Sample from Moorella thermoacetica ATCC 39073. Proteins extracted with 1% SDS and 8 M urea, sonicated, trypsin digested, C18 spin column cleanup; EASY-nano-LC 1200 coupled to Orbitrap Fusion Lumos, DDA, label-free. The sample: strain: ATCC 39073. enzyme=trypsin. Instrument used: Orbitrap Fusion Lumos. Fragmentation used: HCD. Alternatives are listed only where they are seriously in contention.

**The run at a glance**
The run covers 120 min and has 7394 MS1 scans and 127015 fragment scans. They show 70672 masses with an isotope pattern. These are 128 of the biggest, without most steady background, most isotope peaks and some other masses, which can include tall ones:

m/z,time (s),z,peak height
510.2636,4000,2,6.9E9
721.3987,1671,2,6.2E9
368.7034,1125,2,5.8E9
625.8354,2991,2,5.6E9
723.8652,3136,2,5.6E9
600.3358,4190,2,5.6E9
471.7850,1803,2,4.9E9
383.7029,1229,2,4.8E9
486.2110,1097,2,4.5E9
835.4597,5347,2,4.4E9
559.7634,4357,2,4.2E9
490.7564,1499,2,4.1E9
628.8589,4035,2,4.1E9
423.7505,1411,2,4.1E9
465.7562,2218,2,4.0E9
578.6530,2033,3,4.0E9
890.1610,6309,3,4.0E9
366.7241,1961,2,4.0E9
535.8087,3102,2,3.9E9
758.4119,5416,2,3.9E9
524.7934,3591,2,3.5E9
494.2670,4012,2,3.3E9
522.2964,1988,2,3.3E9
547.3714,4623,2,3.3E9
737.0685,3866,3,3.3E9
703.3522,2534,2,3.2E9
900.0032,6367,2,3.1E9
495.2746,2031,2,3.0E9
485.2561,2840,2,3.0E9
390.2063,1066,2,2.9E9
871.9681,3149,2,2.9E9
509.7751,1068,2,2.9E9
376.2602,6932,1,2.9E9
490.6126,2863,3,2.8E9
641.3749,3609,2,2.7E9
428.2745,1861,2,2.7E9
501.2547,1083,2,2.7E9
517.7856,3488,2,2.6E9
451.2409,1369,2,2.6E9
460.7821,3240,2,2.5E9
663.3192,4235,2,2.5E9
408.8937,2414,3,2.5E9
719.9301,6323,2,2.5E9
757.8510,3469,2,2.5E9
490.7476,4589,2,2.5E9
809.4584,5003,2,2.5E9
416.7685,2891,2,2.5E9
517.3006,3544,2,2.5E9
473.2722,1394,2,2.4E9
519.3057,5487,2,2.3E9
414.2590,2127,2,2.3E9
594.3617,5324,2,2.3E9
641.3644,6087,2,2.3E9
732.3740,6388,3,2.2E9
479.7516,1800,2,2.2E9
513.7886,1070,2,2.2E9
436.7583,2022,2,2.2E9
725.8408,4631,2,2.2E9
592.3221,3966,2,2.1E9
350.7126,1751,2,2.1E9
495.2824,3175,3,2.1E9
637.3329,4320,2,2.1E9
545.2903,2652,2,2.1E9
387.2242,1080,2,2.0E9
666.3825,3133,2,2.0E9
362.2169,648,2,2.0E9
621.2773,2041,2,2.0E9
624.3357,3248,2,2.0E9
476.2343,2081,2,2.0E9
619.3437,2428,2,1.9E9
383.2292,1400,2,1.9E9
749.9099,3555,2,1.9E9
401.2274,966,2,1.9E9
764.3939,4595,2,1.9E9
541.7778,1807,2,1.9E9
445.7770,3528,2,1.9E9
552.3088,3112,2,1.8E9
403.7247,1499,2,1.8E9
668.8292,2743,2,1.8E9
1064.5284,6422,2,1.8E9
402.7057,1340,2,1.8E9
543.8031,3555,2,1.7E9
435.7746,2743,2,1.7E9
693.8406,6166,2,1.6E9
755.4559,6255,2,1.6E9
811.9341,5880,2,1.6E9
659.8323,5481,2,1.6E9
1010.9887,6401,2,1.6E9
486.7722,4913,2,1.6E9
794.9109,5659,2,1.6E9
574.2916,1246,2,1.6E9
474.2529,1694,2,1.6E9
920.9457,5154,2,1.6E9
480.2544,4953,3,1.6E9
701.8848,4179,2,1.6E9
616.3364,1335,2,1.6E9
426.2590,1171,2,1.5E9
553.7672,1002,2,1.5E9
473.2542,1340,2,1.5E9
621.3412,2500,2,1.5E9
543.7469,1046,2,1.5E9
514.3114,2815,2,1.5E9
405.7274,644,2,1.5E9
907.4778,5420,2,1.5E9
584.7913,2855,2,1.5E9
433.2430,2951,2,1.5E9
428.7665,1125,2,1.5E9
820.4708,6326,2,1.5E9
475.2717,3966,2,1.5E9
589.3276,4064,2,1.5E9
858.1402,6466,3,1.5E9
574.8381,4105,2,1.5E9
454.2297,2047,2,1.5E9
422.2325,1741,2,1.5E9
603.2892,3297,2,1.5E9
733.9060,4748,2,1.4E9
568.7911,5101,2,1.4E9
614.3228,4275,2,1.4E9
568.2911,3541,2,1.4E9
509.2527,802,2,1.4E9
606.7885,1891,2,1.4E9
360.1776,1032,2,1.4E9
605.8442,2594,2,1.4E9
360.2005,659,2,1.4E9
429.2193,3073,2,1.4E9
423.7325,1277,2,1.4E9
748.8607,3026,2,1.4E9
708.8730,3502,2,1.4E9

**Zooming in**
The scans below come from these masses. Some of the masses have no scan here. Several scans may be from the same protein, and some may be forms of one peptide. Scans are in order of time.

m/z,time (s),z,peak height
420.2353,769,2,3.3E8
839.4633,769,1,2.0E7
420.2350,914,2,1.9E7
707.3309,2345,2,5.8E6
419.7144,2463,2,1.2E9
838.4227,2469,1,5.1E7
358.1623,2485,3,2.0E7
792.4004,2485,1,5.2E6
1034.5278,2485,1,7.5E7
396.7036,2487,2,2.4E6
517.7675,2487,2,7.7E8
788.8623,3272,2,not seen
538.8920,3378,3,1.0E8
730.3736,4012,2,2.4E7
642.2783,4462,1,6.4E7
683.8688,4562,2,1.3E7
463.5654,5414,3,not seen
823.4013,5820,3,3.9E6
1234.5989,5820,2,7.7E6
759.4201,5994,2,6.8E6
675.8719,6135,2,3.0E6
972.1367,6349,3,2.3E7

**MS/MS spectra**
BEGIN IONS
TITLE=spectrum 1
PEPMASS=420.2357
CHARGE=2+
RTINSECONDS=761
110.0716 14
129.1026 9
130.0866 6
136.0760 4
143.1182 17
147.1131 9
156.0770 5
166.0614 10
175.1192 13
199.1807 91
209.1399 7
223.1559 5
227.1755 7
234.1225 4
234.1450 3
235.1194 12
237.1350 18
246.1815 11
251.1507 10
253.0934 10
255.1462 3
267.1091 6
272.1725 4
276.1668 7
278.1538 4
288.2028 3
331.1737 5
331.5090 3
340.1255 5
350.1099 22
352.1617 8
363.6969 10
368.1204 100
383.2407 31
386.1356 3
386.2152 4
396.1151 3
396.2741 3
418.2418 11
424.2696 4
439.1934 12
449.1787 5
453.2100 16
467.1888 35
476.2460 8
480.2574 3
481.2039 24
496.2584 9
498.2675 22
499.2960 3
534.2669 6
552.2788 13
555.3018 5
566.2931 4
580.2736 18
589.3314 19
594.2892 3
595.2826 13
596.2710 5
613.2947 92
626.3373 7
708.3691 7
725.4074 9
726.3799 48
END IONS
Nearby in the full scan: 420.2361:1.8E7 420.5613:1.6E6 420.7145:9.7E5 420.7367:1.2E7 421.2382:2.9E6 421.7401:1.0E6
Peptide: LIDDHVK
Confidence in the match: 99%
Could also be: none found
Assignments:
110.0716 H immonium
129.1026 y(1)-H2O
130.0866 y(1)-NH3
147.1131 y(1)
199.1807 a(2)
209.1399 internal HV-CO
227.1755 b(2)
237.1350 internal HV
246.1815 y(2)
253.0934 internal DH
352.1617 internal DHV
363.6969 y(6)²⁺
368.1204 internal DDH
383.2407 y(3)
467.1888 internal DDHV
480.2574 y(4)-H2O
481.2039 internal IDDH
498.2675 y(4)
566.2931 a(5)
594.2892 b(5)
595.2826 y(5)-H2O
596.2710 y(5)-NH3
613.2947 y(5)
708.3691 y(6)-H2O
726.3799 y(6)

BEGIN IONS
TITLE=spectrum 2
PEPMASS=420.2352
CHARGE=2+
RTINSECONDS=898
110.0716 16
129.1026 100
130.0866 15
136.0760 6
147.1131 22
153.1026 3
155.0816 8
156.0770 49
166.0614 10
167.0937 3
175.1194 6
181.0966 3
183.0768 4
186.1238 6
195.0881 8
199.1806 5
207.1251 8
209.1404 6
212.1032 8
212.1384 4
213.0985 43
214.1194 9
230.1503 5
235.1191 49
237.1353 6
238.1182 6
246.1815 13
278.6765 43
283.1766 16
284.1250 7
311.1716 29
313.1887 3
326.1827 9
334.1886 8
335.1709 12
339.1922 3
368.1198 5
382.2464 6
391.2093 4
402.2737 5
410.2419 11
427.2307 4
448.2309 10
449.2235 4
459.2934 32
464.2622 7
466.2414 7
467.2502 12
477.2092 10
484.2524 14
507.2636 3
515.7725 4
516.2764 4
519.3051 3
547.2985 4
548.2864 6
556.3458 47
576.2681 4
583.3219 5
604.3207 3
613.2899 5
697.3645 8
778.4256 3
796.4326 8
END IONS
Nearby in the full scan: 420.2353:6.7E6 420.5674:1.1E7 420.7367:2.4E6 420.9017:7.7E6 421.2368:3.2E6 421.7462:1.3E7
The same precursor as scan 1, but 2 min later. Shared peaks include scan 1's y(1), y(2) and y(5).
Peptide: LIDDHVK
Confidence in the match: 90%
Could also be: none found
Assignments:
110.0716 H immonium
129.1026 y(1)-H2O
130.0866 y(1)-NH3
147.1131 y(1)
199.1806 a(2)
246.1815 y(2)
576.2681 b(5)-H2O
613.2899 y(5)

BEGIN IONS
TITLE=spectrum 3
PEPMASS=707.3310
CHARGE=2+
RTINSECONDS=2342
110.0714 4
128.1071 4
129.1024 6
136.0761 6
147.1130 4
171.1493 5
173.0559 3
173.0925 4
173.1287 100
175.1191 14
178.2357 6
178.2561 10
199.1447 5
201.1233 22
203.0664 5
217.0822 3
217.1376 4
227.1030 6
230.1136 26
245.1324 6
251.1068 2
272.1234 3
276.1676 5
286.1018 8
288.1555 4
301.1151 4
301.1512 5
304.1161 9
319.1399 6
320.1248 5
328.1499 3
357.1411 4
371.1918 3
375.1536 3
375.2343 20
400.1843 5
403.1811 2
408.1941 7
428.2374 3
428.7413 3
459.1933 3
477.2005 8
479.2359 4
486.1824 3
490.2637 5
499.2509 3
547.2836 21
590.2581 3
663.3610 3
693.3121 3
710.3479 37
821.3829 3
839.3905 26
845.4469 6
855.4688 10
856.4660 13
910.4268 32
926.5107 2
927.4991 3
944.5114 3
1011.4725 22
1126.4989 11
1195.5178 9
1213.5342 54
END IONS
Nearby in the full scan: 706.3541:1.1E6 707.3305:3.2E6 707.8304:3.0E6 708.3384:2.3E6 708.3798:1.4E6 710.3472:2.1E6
Peptide: SISDTAEYGDVTR
Confidence in the match: 99%
Could also be: none found
Assignments:
136.0761 Y immonium
173.0559 internal GD
173.0925 internal TA
173.1287 a(2)
175.1191 y(1)
201.1233 b(2)
203.0664 internal SD
217.0822 internal DT
272.1234 internal GDV
276.1676 y(2)
286.1018 internal SDT-H2O
288.1555 b(3)
304.1161 internal SDT
375.1536 internal SDTA
375.2343 y(3)
403.1811 b(4)
490.2637 y(4)
547.2836 y(5)
710.3479 y(6)
821.3829 y(7)-H2O
839.3905 y(7)
910.4268 y(8)
1011.4725 y(9)
1126.4989 y(10)
1195.5178 y(11)-H2O
1213.5342 y(11)

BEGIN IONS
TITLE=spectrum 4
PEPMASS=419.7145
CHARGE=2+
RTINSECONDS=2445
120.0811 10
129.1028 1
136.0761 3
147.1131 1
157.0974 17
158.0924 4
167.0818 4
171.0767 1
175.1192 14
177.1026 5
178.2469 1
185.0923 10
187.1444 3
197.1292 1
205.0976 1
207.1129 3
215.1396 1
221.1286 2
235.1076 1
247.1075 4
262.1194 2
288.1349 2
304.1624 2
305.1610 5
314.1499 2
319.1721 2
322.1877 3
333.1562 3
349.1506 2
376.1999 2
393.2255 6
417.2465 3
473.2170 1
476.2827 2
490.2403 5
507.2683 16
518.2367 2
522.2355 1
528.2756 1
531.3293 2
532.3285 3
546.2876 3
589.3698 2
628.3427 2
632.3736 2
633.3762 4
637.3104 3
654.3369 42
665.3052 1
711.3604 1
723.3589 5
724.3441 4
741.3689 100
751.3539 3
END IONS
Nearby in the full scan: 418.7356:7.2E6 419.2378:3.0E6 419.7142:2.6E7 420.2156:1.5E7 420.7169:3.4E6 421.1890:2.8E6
Peptide: PSFNAFR
Confidence in the match: 99%
Could also be: none found
Assignments:
120.0811 F immonium
157.0974 a(2)
158.0924 y(1)-NH3
167.0818 b(2)-H2O
175.1192 y(1)
185.0923 b(2)
207.1129 internal SF-CO
235.1076 internal SF
262.1194 internal FN
304.1624 a(3)
305.1610 y(2)-NH3
314.1499 b(3)-H2O
322.1877 y(2)
333.1562 internal FNA
349.1506 internal SFN
376.1999 y(3)-NH3
393.2255 y(3)
490.2403 y(4)-NH3
507.2683 y(4)
637.3104 y(5)-NH3
654.3369 y(5)
723.3589 y(6)-H2O
724.3441 y(6)-NH3
741.3689 y(6)

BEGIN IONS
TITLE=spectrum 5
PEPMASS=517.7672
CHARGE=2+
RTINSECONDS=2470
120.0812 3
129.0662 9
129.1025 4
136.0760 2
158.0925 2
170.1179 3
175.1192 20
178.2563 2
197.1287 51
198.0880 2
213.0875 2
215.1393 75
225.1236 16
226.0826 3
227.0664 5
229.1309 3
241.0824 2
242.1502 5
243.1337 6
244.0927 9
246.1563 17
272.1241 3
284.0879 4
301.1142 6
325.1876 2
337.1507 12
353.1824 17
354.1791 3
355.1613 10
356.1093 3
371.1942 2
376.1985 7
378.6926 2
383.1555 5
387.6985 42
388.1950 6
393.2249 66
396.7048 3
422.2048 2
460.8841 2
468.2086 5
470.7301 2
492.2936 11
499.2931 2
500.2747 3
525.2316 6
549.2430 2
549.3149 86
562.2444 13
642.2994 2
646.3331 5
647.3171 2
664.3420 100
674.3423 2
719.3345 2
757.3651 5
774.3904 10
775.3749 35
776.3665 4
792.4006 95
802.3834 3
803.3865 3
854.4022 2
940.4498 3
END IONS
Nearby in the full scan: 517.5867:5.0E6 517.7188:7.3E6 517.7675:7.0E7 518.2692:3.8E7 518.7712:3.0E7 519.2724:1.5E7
Peptide: EIQDGVFAR
Confidence in the match: 99%
Could also be: none found
Assignments:
120.0812 F immonium
158.0925 y(1)-NH3
175.1192 y(1)
215.1393 a(2)
225.1236 b(2)-H2O
229.1309 y(2)-NH3
242.1502 internal IQ
243.1337 b(2)
244.0927 internal QD
246.1563 y(2)
272.1241 internal DGV
301.1142 internal QDG
353.1824 b(3)-H2O
371.1942 b(3)
376.1985 y(3)-NH3
387.6985 y(7)-H2O²⁺
388.1950 y(7)-NH3²⁺
393.2249 y(3)
396.7048 y(7)²⁺
468.2086 b(4)-H2O
492.2936 y(4)
525.2316 b(5)-H2O
549.3149 y(5)
646.3331 y(6)-H2O
647.3171 y(6)-NH3
664.3420 y(6)
774.3904 y(7)-H2O
775.3749 y(7)-NH3
792.4006 y(7)

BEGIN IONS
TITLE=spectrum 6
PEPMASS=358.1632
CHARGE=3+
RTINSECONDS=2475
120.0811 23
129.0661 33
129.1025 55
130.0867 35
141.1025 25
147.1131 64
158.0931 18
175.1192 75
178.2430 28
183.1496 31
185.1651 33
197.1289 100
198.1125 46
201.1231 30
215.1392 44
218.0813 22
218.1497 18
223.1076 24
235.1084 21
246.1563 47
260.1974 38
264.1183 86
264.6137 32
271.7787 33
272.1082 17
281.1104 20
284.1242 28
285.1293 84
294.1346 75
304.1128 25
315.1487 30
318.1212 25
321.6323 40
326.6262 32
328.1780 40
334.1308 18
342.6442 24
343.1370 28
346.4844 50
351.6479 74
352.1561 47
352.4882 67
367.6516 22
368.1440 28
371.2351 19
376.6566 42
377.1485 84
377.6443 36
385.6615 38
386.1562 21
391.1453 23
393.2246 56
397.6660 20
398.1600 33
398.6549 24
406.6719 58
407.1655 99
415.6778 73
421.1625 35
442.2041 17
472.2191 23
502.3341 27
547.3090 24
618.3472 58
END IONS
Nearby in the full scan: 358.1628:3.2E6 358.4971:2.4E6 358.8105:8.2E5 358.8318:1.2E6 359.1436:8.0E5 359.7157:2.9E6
Relative to scan 5, this peptide measures about 37.95 Da heavier. Shared peaks include that scan's y(1), y(2) and y(3). Moved by the same mass, divided by the ion's charge: that scan's y(7)²⁺ to 415.6778.
Peptide: EIQDGVFAR with a calcium ion in place of two protons (+37.947 Da) (unlocalised)
Confidence in the match: 90%
Could also be: none found
Assignments:
120.0811 F immonium
158.0931 y(1)-NH3
175.1192 y(1)
215.1392 a(2)
246.1563 y(2)
315.1487 y(8)³⁺
342.6442 y(6)-H2O²⁺
343.1370 y(6)-NH3²⁺
351.6479 y(6)²⁺
352.1561 p-H2O³⁺
352.4882 p-NH3³⁺
393.2246 y(3)
406.6719 y(7)-H2O²⁺
407.1655 y(7)-NH3²⁺
415.6778 y(7)²⁺
472.2191 y(8)²⁺

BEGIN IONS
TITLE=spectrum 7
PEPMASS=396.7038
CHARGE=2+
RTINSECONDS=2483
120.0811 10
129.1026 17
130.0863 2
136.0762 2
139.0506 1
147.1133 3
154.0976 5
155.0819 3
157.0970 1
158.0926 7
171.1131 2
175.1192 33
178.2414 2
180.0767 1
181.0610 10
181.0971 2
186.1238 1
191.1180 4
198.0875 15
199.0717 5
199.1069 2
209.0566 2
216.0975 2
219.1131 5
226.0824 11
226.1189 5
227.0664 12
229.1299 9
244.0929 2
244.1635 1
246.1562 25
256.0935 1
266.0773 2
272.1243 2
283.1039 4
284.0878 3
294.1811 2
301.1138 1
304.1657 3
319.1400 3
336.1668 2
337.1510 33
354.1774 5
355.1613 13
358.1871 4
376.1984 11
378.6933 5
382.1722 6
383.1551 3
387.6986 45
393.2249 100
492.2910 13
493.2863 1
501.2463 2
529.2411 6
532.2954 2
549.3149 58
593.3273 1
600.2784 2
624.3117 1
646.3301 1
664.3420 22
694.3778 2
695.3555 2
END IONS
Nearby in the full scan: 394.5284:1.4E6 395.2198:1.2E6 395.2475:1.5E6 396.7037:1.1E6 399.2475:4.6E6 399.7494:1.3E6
Compared with scan 5, this peptide measures about 242.13 Da lighter. The two peak together, so the shorter may have broken off the longer in the ion source. The peaks in common include that scan's y(1), y(2), y(3), y(4), y(5) and y(6).
Peptide: QDGVFAR
Confidence in the match: 99%
Could also be: none found
Assignments:
120.0811 F immonium
129.1026 internal GV-CO
157.0970 internal GV
158.0926 y(1)-NH3
175.1192 y(1)
191.1180 internal FA-CO
216.0975 a(2)
219.1131 internal FA
226.0824 b(2)-H2O
227.0664 b(2)-NH3
229.1299 y(2)-NH3
244.0929 b(2)
246.1562 y(2)
272.1243 internal DGV
283.1039 b(3)-H2O
284.0878 b(3)-NH3
301.1138 b(3)
304.1657 internal GVF
376.1984 y(3)-NH3
382.1722 b(4)-H2O
383.1551 b(4)-NH3
387.6986 p-H2O²⁺
393.2249 y(3)
492.2910 y(4)
529.2411 b(5)-H2O
549.3149 y(5)
600.2784 b(6)-H2O
646.3301 y(6)-H2O
664.3420 y(6)

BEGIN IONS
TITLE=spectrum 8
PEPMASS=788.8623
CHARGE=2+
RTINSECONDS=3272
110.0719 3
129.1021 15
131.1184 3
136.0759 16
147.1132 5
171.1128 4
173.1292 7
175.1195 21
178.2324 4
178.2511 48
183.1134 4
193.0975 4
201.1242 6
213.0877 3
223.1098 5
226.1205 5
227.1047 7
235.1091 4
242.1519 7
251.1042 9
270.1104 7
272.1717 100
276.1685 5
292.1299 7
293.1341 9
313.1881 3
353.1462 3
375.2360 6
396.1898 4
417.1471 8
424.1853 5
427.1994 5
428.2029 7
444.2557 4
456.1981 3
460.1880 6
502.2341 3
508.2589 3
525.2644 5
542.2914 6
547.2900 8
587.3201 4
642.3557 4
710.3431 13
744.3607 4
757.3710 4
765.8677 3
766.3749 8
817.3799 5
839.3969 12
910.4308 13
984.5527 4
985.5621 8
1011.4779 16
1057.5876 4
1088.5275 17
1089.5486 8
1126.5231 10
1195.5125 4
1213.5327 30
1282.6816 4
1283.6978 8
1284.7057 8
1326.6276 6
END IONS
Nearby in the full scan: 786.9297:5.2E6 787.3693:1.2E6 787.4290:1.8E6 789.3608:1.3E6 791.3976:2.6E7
Compared with scan 3, this peptide measures about 163.06 Da heavier. Recurring here: scan 3's y(3), y(5), y(6), y(7), y(8), y(9), y(10) and y(11).
Peptide: YSISDTAEYGDVTR
Confidence in the match: 99%
Could also be: none found
Assignments:
136.0759 Y immonium
175.1195 y(1)
223.1098 a(2)
251.1042 b(2)
276.1685 y(2)
375.2360 y(3)
547.2900 y(5)
710.3431 y(6)
839.3969 y(7)
910.4308 y(8)
1011.4779 y(9)
1126.5231 y(10)
1195.5125 y(11)-H2O
1213.5327 y(11)
1326.6276 y(12)

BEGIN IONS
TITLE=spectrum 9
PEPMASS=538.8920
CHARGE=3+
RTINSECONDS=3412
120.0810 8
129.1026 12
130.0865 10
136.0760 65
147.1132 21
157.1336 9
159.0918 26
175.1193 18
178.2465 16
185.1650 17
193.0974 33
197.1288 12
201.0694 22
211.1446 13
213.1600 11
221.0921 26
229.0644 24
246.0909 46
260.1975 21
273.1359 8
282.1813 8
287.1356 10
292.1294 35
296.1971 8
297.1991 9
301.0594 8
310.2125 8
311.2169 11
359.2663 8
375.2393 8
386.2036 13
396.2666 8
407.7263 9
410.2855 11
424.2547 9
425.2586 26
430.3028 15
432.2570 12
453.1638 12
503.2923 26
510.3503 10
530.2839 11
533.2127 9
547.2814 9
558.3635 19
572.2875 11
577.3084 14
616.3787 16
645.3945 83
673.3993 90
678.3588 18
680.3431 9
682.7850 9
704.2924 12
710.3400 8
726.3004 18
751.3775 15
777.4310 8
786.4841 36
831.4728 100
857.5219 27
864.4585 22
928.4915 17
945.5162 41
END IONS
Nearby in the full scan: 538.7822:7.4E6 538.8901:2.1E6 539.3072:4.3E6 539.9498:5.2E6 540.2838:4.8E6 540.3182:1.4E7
Peptide: YSISDTAEYGDVTR + a calcium ion in place of two protons (+37.947 Da) (site open)
Confidence in the match: 40%
Could also be: none found
Assignments:
136.0760 Y immonium
175.1193 y(1)
375.2393 y(3)
533.2127 p-NH3³⁺
547.2814 y(5)
682.7850 y(12)²⁺
710.3400 y(6)
726.3004 y(13)²⁺

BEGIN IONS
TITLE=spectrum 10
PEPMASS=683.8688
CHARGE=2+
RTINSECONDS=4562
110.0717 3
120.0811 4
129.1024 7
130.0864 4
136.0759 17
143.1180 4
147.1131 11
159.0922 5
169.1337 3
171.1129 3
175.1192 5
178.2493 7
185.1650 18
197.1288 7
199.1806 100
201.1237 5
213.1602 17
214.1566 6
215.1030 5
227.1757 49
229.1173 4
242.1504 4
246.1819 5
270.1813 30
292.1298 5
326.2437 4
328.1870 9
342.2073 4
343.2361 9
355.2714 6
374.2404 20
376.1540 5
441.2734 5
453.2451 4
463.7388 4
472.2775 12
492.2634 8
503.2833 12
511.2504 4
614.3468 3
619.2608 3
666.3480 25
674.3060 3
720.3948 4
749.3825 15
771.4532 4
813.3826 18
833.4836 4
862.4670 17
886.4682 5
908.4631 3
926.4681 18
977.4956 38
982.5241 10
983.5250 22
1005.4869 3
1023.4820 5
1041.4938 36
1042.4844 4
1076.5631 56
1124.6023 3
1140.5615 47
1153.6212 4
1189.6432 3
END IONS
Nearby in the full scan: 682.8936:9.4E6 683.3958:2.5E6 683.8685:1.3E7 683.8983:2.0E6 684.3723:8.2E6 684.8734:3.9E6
Peptide: LIVDLM(ox)YEGGIK
Confidence in the match: 99%
Could also be: none found
Assignments:
129.1024 y(1)-H2O
130.0864 y(1)-NH3
136.0759 Y immonium
143.1180 internal GI-CO
147.1131 y(1)
171.1129 internal GI
185.1650 internal IV-CO
199.1806 a(2)
201.1237 internal DL-CO
213.1602 internal IV
215.1030 internal VD
227.1757 b(2)
229.1173 internal DL
326.2437 b(3)
328.1870 internal IVD
374.2404 y(4)
376.1540 internal DLM(ox)
441.2734 b(4)
463.7388 y(8)²⁺
503.2833 y(5)
666.3480 y(6)
749.3825 y(7)-CH4SO
813.3826 y(7)
862.4670 y(8)-CH4SO
908.4631 y(8)-H2O
926.4681 y(8)
977.4956 y(9)-CH4SO
1023.4820 y(9)-H2O
1041.4938 y(9)
1076.5631 y(10)-CH4SO
1140.5615 y(10)
1189.6432 y(11)-CH4SO
Another precursor seems to contribute: QLYQLEFTPVK/2 at m/z 683.37, with b(2) 242.1504, y(2) 246.1819, y(3) 343.2361, y(6) 720.3948, y(7) 833.4836, y(9) 1124.6023

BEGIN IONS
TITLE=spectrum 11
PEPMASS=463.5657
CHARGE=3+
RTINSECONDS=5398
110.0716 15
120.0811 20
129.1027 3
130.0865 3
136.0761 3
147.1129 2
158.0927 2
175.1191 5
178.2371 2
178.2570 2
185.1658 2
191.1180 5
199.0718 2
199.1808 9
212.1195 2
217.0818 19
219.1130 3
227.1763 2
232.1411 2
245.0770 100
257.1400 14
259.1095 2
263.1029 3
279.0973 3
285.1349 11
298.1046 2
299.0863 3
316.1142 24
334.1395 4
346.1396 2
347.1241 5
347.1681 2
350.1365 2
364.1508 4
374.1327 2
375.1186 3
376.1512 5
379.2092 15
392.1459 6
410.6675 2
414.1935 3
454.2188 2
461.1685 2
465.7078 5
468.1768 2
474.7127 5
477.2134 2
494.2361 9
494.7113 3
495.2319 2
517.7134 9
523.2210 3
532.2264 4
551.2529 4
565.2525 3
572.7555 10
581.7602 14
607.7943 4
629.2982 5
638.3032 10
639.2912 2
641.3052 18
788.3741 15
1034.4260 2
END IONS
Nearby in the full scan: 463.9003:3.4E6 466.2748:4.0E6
Peptide: LIVDLMYEGGIK plus a calcium ion in place of two protons (+37.947 Da), site not determined
Confidence in the match: 40%
Could also be: none found
Assignments:
129.1027 y(1)-H2O
130.0865 y(1)-NH3
136.0761 Y immonium
147.1129 y(1)
199.1808 a(2)
227.1763 b(2)
465.7078 y(8)-H2O²⁺
474.7127 y(8)²⁺
523.2210 y(5)-H2O
532.2264 y(9)²⁺
572.7555 y(10)-H2O²⁺
581.7602 y(10)²⁺
629.2982 y(11)-H2O²⁺
638.3032 y(11)²⁺

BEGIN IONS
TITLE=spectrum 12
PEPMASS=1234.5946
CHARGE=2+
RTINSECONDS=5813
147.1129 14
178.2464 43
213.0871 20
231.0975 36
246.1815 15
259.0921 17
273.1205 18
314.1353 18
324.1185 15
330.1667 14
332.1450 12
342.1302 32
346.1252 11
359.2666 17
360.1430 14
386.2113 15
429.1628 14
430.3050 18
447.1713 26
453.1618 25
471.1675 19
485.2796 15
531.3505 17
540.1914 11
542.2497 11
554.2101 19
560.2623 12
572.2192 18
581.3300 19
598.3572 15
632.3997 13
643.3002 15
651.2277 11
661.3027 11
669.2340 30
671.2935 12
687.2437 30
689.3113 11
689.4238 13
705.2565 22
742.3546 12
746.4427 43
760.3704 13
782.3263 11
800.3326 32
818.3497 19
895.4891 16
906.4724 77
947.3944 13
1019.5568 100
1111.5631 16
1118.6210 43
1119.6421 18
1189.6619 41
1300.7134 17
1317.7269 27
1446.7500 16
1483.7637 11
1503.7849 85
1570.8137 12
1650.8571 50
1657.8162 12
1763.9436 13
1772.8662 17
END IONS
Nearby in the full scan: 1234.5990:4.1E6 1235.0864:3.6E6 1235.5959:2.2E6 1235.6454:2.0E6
Peptide: EETETDLFGEQAVLC(cam)GGTTALVK
Confidence in the match: 99%
Could also be: none found
Assignments:
147.1129 y(1)
231.0975 a(2)
246.1815 y(2)
259.0921 b(2)
330.1667 internal TDL
332.1450 a(3)
342.1302 b(3)-H2O
346.1252 internal ETD
359.2666 y(3)
360.1430 b(3)
430.3050 y(4)
447.1713 internal TETD
471.1675 b(4)-H2O
531.3505 y(5)
572.2192 b(5)-H2O
632.3997 y(6)
687.2437 b(6)-H2O
689.4238 y(7)
705.2565 b(6)
746.4427 y(8)
800.3326 b(7)-H2O
818.3497 b(7)
906.4724 y(9)
947.3944 b(8)-H2O
1019.5568 y(10)
1118.6210 y(11)
1189.6619 y(12)
1300.7134 y(13)-NH3
1317.7269 y(13)
1446.7500 y(14)
1503.7849 y(15)
1650.8571 y(16)
1763.9436 y(17)
Another precursor seems to contribute: LVSGQLVDSSGTTITDSNISTVFK/2 at m/z 1235.15, with y(5) 581.3300, b(6) 598.3572, y(8) 895.4891, y(10) 1111.5631, y(14) 1483.7637, y(17) 1772.8662

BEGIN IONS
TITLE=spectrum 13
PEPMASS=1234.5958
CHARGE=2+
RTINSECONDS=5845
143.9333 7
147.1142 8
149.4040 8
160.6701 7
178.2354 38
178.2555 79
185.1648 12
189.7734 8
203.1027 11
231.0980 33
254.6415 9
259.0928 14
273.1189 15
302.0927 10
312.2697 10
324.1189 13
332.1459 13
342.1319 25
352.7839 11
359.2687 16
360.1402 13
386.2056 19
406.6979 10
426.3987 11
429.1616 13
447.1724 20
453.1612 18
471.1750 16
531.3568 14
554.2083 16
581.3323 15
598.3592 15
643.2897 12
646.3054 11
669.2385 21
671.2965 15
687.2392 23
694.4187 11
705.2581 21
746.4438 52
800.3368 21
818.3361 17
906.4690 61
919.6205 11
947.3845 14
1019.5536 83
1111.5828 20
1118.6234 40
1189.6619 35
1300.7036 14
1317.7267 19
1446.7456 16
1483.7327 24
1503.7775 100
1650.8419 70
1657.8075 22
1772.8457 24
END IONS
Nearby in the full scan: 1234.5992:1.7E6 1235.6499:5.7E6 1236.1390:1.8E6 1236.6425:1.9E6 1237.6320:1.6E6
The same precursor as scan 12. Shared peaks include scan 12's y(9), y(10), y(11), y(12), y(13), y(14), y(15) and y(16).
Peptide: EETETDLFGEQAVLC(cam)GGTTALVK
Confidence in the match: 99%
Could also be: none found
Assignments:
147.1142 y(1)
203.1027 internal TT
231.0980 a(2)
259.0928 b(2)
332.1459 a(3)
342.1319 b(3)-H2O
359.2687 y(3)
360.1402 b(3)
447.1724 internal TETD
471.1750 b(4)-H2O
531.3568 y(5)
687.2392 b(6)-H2O
705.2581 b(6)
746.4438 y(8)
800.3368 b(7)-H2O
818.3361 b(7)
906.4690 y(9)
947.3845 b(8)-H2O
1019.5536 y(10)
1118.6234 y(11)
1189.6619 y(12)
1300.7036 y(13)-NH3
1317.7267 y(13)
1446.7456 y(14)
1503.7775 y(15)
1650.8419 y(16)
Another precursor seems to contribute: LVSGQLVDSSGTTITDSNISTVFK/2 at m/z 1235.14, with y(5) 581.3323, b(6) 598.3592, y(6) 694.4187, y(17) 1772.8457

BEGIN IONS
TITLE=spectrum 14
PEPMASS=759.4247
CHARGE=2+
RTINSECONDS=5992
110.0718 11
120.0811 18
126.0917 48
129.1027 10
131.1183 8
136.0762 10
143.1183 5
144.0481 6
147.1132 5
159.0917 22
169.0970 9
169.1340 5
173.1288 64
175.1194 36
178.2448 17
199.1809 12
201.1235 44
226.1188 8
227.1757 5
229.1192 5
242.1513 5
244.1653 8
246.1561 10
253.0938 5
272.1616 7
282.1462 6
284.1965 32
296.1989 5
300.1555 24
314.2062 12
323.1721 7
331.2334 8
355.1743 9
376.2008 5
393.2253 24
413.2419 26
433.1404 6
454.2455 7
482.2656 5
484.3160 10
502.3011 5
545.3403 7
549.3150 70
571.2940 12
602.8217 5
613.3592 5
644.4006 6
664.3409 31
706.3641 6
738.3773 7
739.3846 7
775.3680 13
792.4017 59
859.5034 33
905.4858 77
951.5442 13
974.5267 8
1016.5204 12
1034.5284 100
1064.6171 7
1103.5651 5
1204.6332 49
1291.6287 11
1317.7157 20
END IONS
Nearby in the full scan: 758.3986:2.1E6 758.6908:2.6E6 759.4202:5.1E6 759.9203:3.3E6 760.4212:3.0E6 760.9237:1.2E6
Against scan 5, the neutral mass is about 483.32 Da heavier. Recurring here: scan 5's y(1), y(2), y(3), y(5), y(6) and y(7).
Peptide: SILK(ac)EIQDGVFAR
Confidence in the match: 90%
Could also be: none found
Assignments:
120.0811 F immonium
126.0917 K(ac)-NH3 immonium
143.1183 K(ac) immonium
173.1288 a(2)
175.1194 y(1)
199.1809 internal IL-CO
201.1235 b(2)
227.1757 internal IL
242.1513 internal IQ
246.1561 y(2)
272.1616 internal K(ac)E-CO
282.1462 internal K(ac)E-H2O
284.1965 internal LK(ac)
296.1989 b(3)-H2O
300.1555 internal K(ac)E
314.2062 b(3)
376.2008 y(3)-NH3
393.2253 y(3)
413.2419 internal LK(ac)E
484.3160 b(4)
549.3150 y(5)
602.8217 y(10)²⁺
613.3592 b(5)
664.3409 y(6)
775.3680 y(7)-NH3
792.4017 y(7)
905.4858 y(8)
1016.5204 y(9)-H2O
1034.5284 y(9)
1204.6332 y(10)
1317.7157 y(11)

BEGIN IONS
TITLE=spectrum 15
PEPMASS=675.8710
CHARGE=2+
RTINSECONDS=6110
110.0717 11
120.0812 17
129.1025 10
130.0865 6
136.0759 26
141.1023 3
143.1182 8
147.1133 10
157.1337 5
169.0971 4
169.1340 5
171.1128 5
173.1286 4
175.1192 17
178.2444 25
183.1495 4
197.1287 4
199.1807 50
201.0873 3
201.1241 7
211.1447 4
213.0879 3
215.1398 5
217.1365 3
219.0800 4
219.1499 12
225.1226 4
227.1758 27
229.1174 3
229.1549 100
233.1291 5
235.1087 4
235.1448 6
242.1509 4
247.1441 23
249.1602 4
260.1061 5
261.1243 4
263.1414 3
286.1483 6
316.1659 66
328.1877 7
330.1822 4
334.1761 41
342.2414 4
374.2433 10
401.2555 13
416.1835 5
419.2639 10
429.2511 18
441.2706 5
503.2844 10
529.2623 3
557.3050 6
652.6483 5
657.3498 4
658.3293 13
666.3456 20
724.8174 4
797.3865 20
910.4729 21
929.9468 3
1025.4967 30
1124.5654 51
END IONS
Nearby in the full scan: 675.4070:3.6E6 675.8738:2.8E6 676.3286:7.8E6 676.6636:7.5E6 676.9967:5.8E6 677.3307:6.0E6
Relative to scan 10, this peptide measures about 16.00 Da lighter. Shared peaks include scan 10's b(2), b(4), y(1), y(4), y(5) and y(6). Shifted by that mass: scan 10's y(7) to 797.3865, y(8) to 910.4729, y(9) to 1025.4967, y(10) to 1124.5654.
Peptide: LIVDLMYEGGIK
Confidence in the match: 99%
Could also be: none found
Assignments:
129.1025 y(1)-H2O
130.0865 y(1)-NH3
136.0759 Y immonium
147.1133 y(1)
199.1807 a(2)
227.1758 b(2)
328.1877 internal IVD
374.2433 y(4)
441.2706 b(4)
503.2844 y(5)
666.3456 y(6)
797.3865 y(7)
910.4729 y(8)
1025.4967 y(9)
1124.5654 y(10)

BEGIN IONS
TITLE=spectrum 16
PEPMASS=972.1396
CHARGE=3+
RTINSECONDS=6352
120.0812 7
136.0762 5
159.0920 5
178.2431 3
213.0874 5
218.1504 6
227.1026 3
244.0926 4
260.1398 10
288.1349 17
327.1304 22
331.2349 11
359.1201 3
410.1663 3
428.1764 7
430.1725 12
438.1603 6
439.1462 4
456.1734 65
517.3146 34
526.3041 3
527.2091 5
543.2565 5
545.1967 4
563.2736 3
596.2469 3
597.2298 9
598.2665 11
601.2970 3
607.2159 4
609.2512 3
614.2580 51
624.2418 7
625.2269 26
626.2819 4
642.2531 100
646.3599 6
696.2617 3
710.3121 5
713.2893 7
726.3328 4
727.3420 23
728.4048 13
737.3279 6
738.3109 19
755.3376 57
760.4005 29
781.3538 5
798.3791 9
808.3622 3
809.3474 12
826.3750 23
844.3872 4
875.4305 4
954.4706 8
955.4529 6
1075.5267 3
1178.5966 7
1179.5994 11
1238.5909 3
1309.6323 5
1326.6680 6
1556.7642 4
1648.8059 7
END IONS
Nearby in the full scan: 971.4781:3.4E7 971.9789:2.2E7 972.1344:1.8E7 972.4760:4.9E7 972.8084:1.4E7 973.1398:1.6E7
Peptide: AGFETLVEAGYQPEIAYFEC(cam)LHELK
Confidence in the match: 60%
Could also be: none found
Assignments:
120.0812 F immonium
136.0762 Y immonium
526.3041 y(4)
601.2970 b(6)-H2O
1075.5267 y(8)
1238.5909 y(9)
1309.6323 y(10)
1648.8059 y(13)

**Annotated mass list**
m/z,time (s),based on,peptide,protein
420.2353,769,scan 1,LIDDHVK,ilvC
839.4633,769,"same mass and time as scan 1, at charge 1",LIDDHVK,ilvC
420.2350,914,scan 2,LIDDHVK,ilvC
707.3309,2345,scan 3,SISDTAEYGDVTR,ilvC
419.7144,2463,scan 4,PSFNAFR,ilvC
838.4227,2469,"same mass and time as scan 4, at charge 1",PSFNAFR,ilvC
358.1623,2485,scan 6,"EIQDGVFAR, carrying a calcium ion in place of two protons (+37.947 Da) at an undetermined site",ilvC
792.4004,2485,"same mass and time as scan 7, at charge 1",QDGVFAR,ilvC
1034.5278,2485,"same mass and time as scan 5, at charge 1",EIQDGVFAR,ilvC
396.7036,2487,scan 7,QDGVFAR,ilvC
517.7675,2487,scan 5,EIQDGVFAR,ilvC
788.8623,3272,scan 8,YSISDTAEYGDVTR,ilvC
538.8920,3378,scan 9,"YSISDTAEYGDVTR plus a calcium ion in place of two protons (+37.947 Da), site not determined (only a guess)","ilvC, if the peptide is right"
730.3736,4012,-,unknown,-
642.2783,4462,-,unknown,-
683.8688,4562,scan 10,LIVDLM(ox)YEGGIK,ilvC
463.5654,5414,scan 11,"LIVDLMYEGGIK plus a calcium ion in place of two protons (+37.947 Da), site not determined (only a guess)","ilvC, if the peptide is right"
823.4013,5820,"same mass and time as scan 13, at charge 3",EETETDLFGEQAVLC(cam)GGTTALVK,ilvC
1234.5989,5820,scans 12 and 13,EETETDLFGEQAVLC(cam)GGTTALVK,ilvC
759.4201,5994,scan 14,SILK(ac)EIQDGVFAR,ilvC
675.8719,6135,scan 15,LIVDLMYEGGIK,ilvC
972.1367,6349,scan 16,AGFETLVEAGYQPEIAYFEC(cam)LHELK (uncertain),"ilvC, if the peptide is right"

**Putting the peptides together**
- Scans 1, 2, 3, 4, 5, 6, 7, 8, 10, 12, 13, 14 and 15: 9 peptides of Ketol-acid reductoisomerase (NADP(+)) (ilvC, Q2RIS6). These scans cover residues 186-208, 234-245, 249-262, 266-272, 277-289 and 300-306 of its 330 residues. Scans 9, 11 and 16 may belong here too.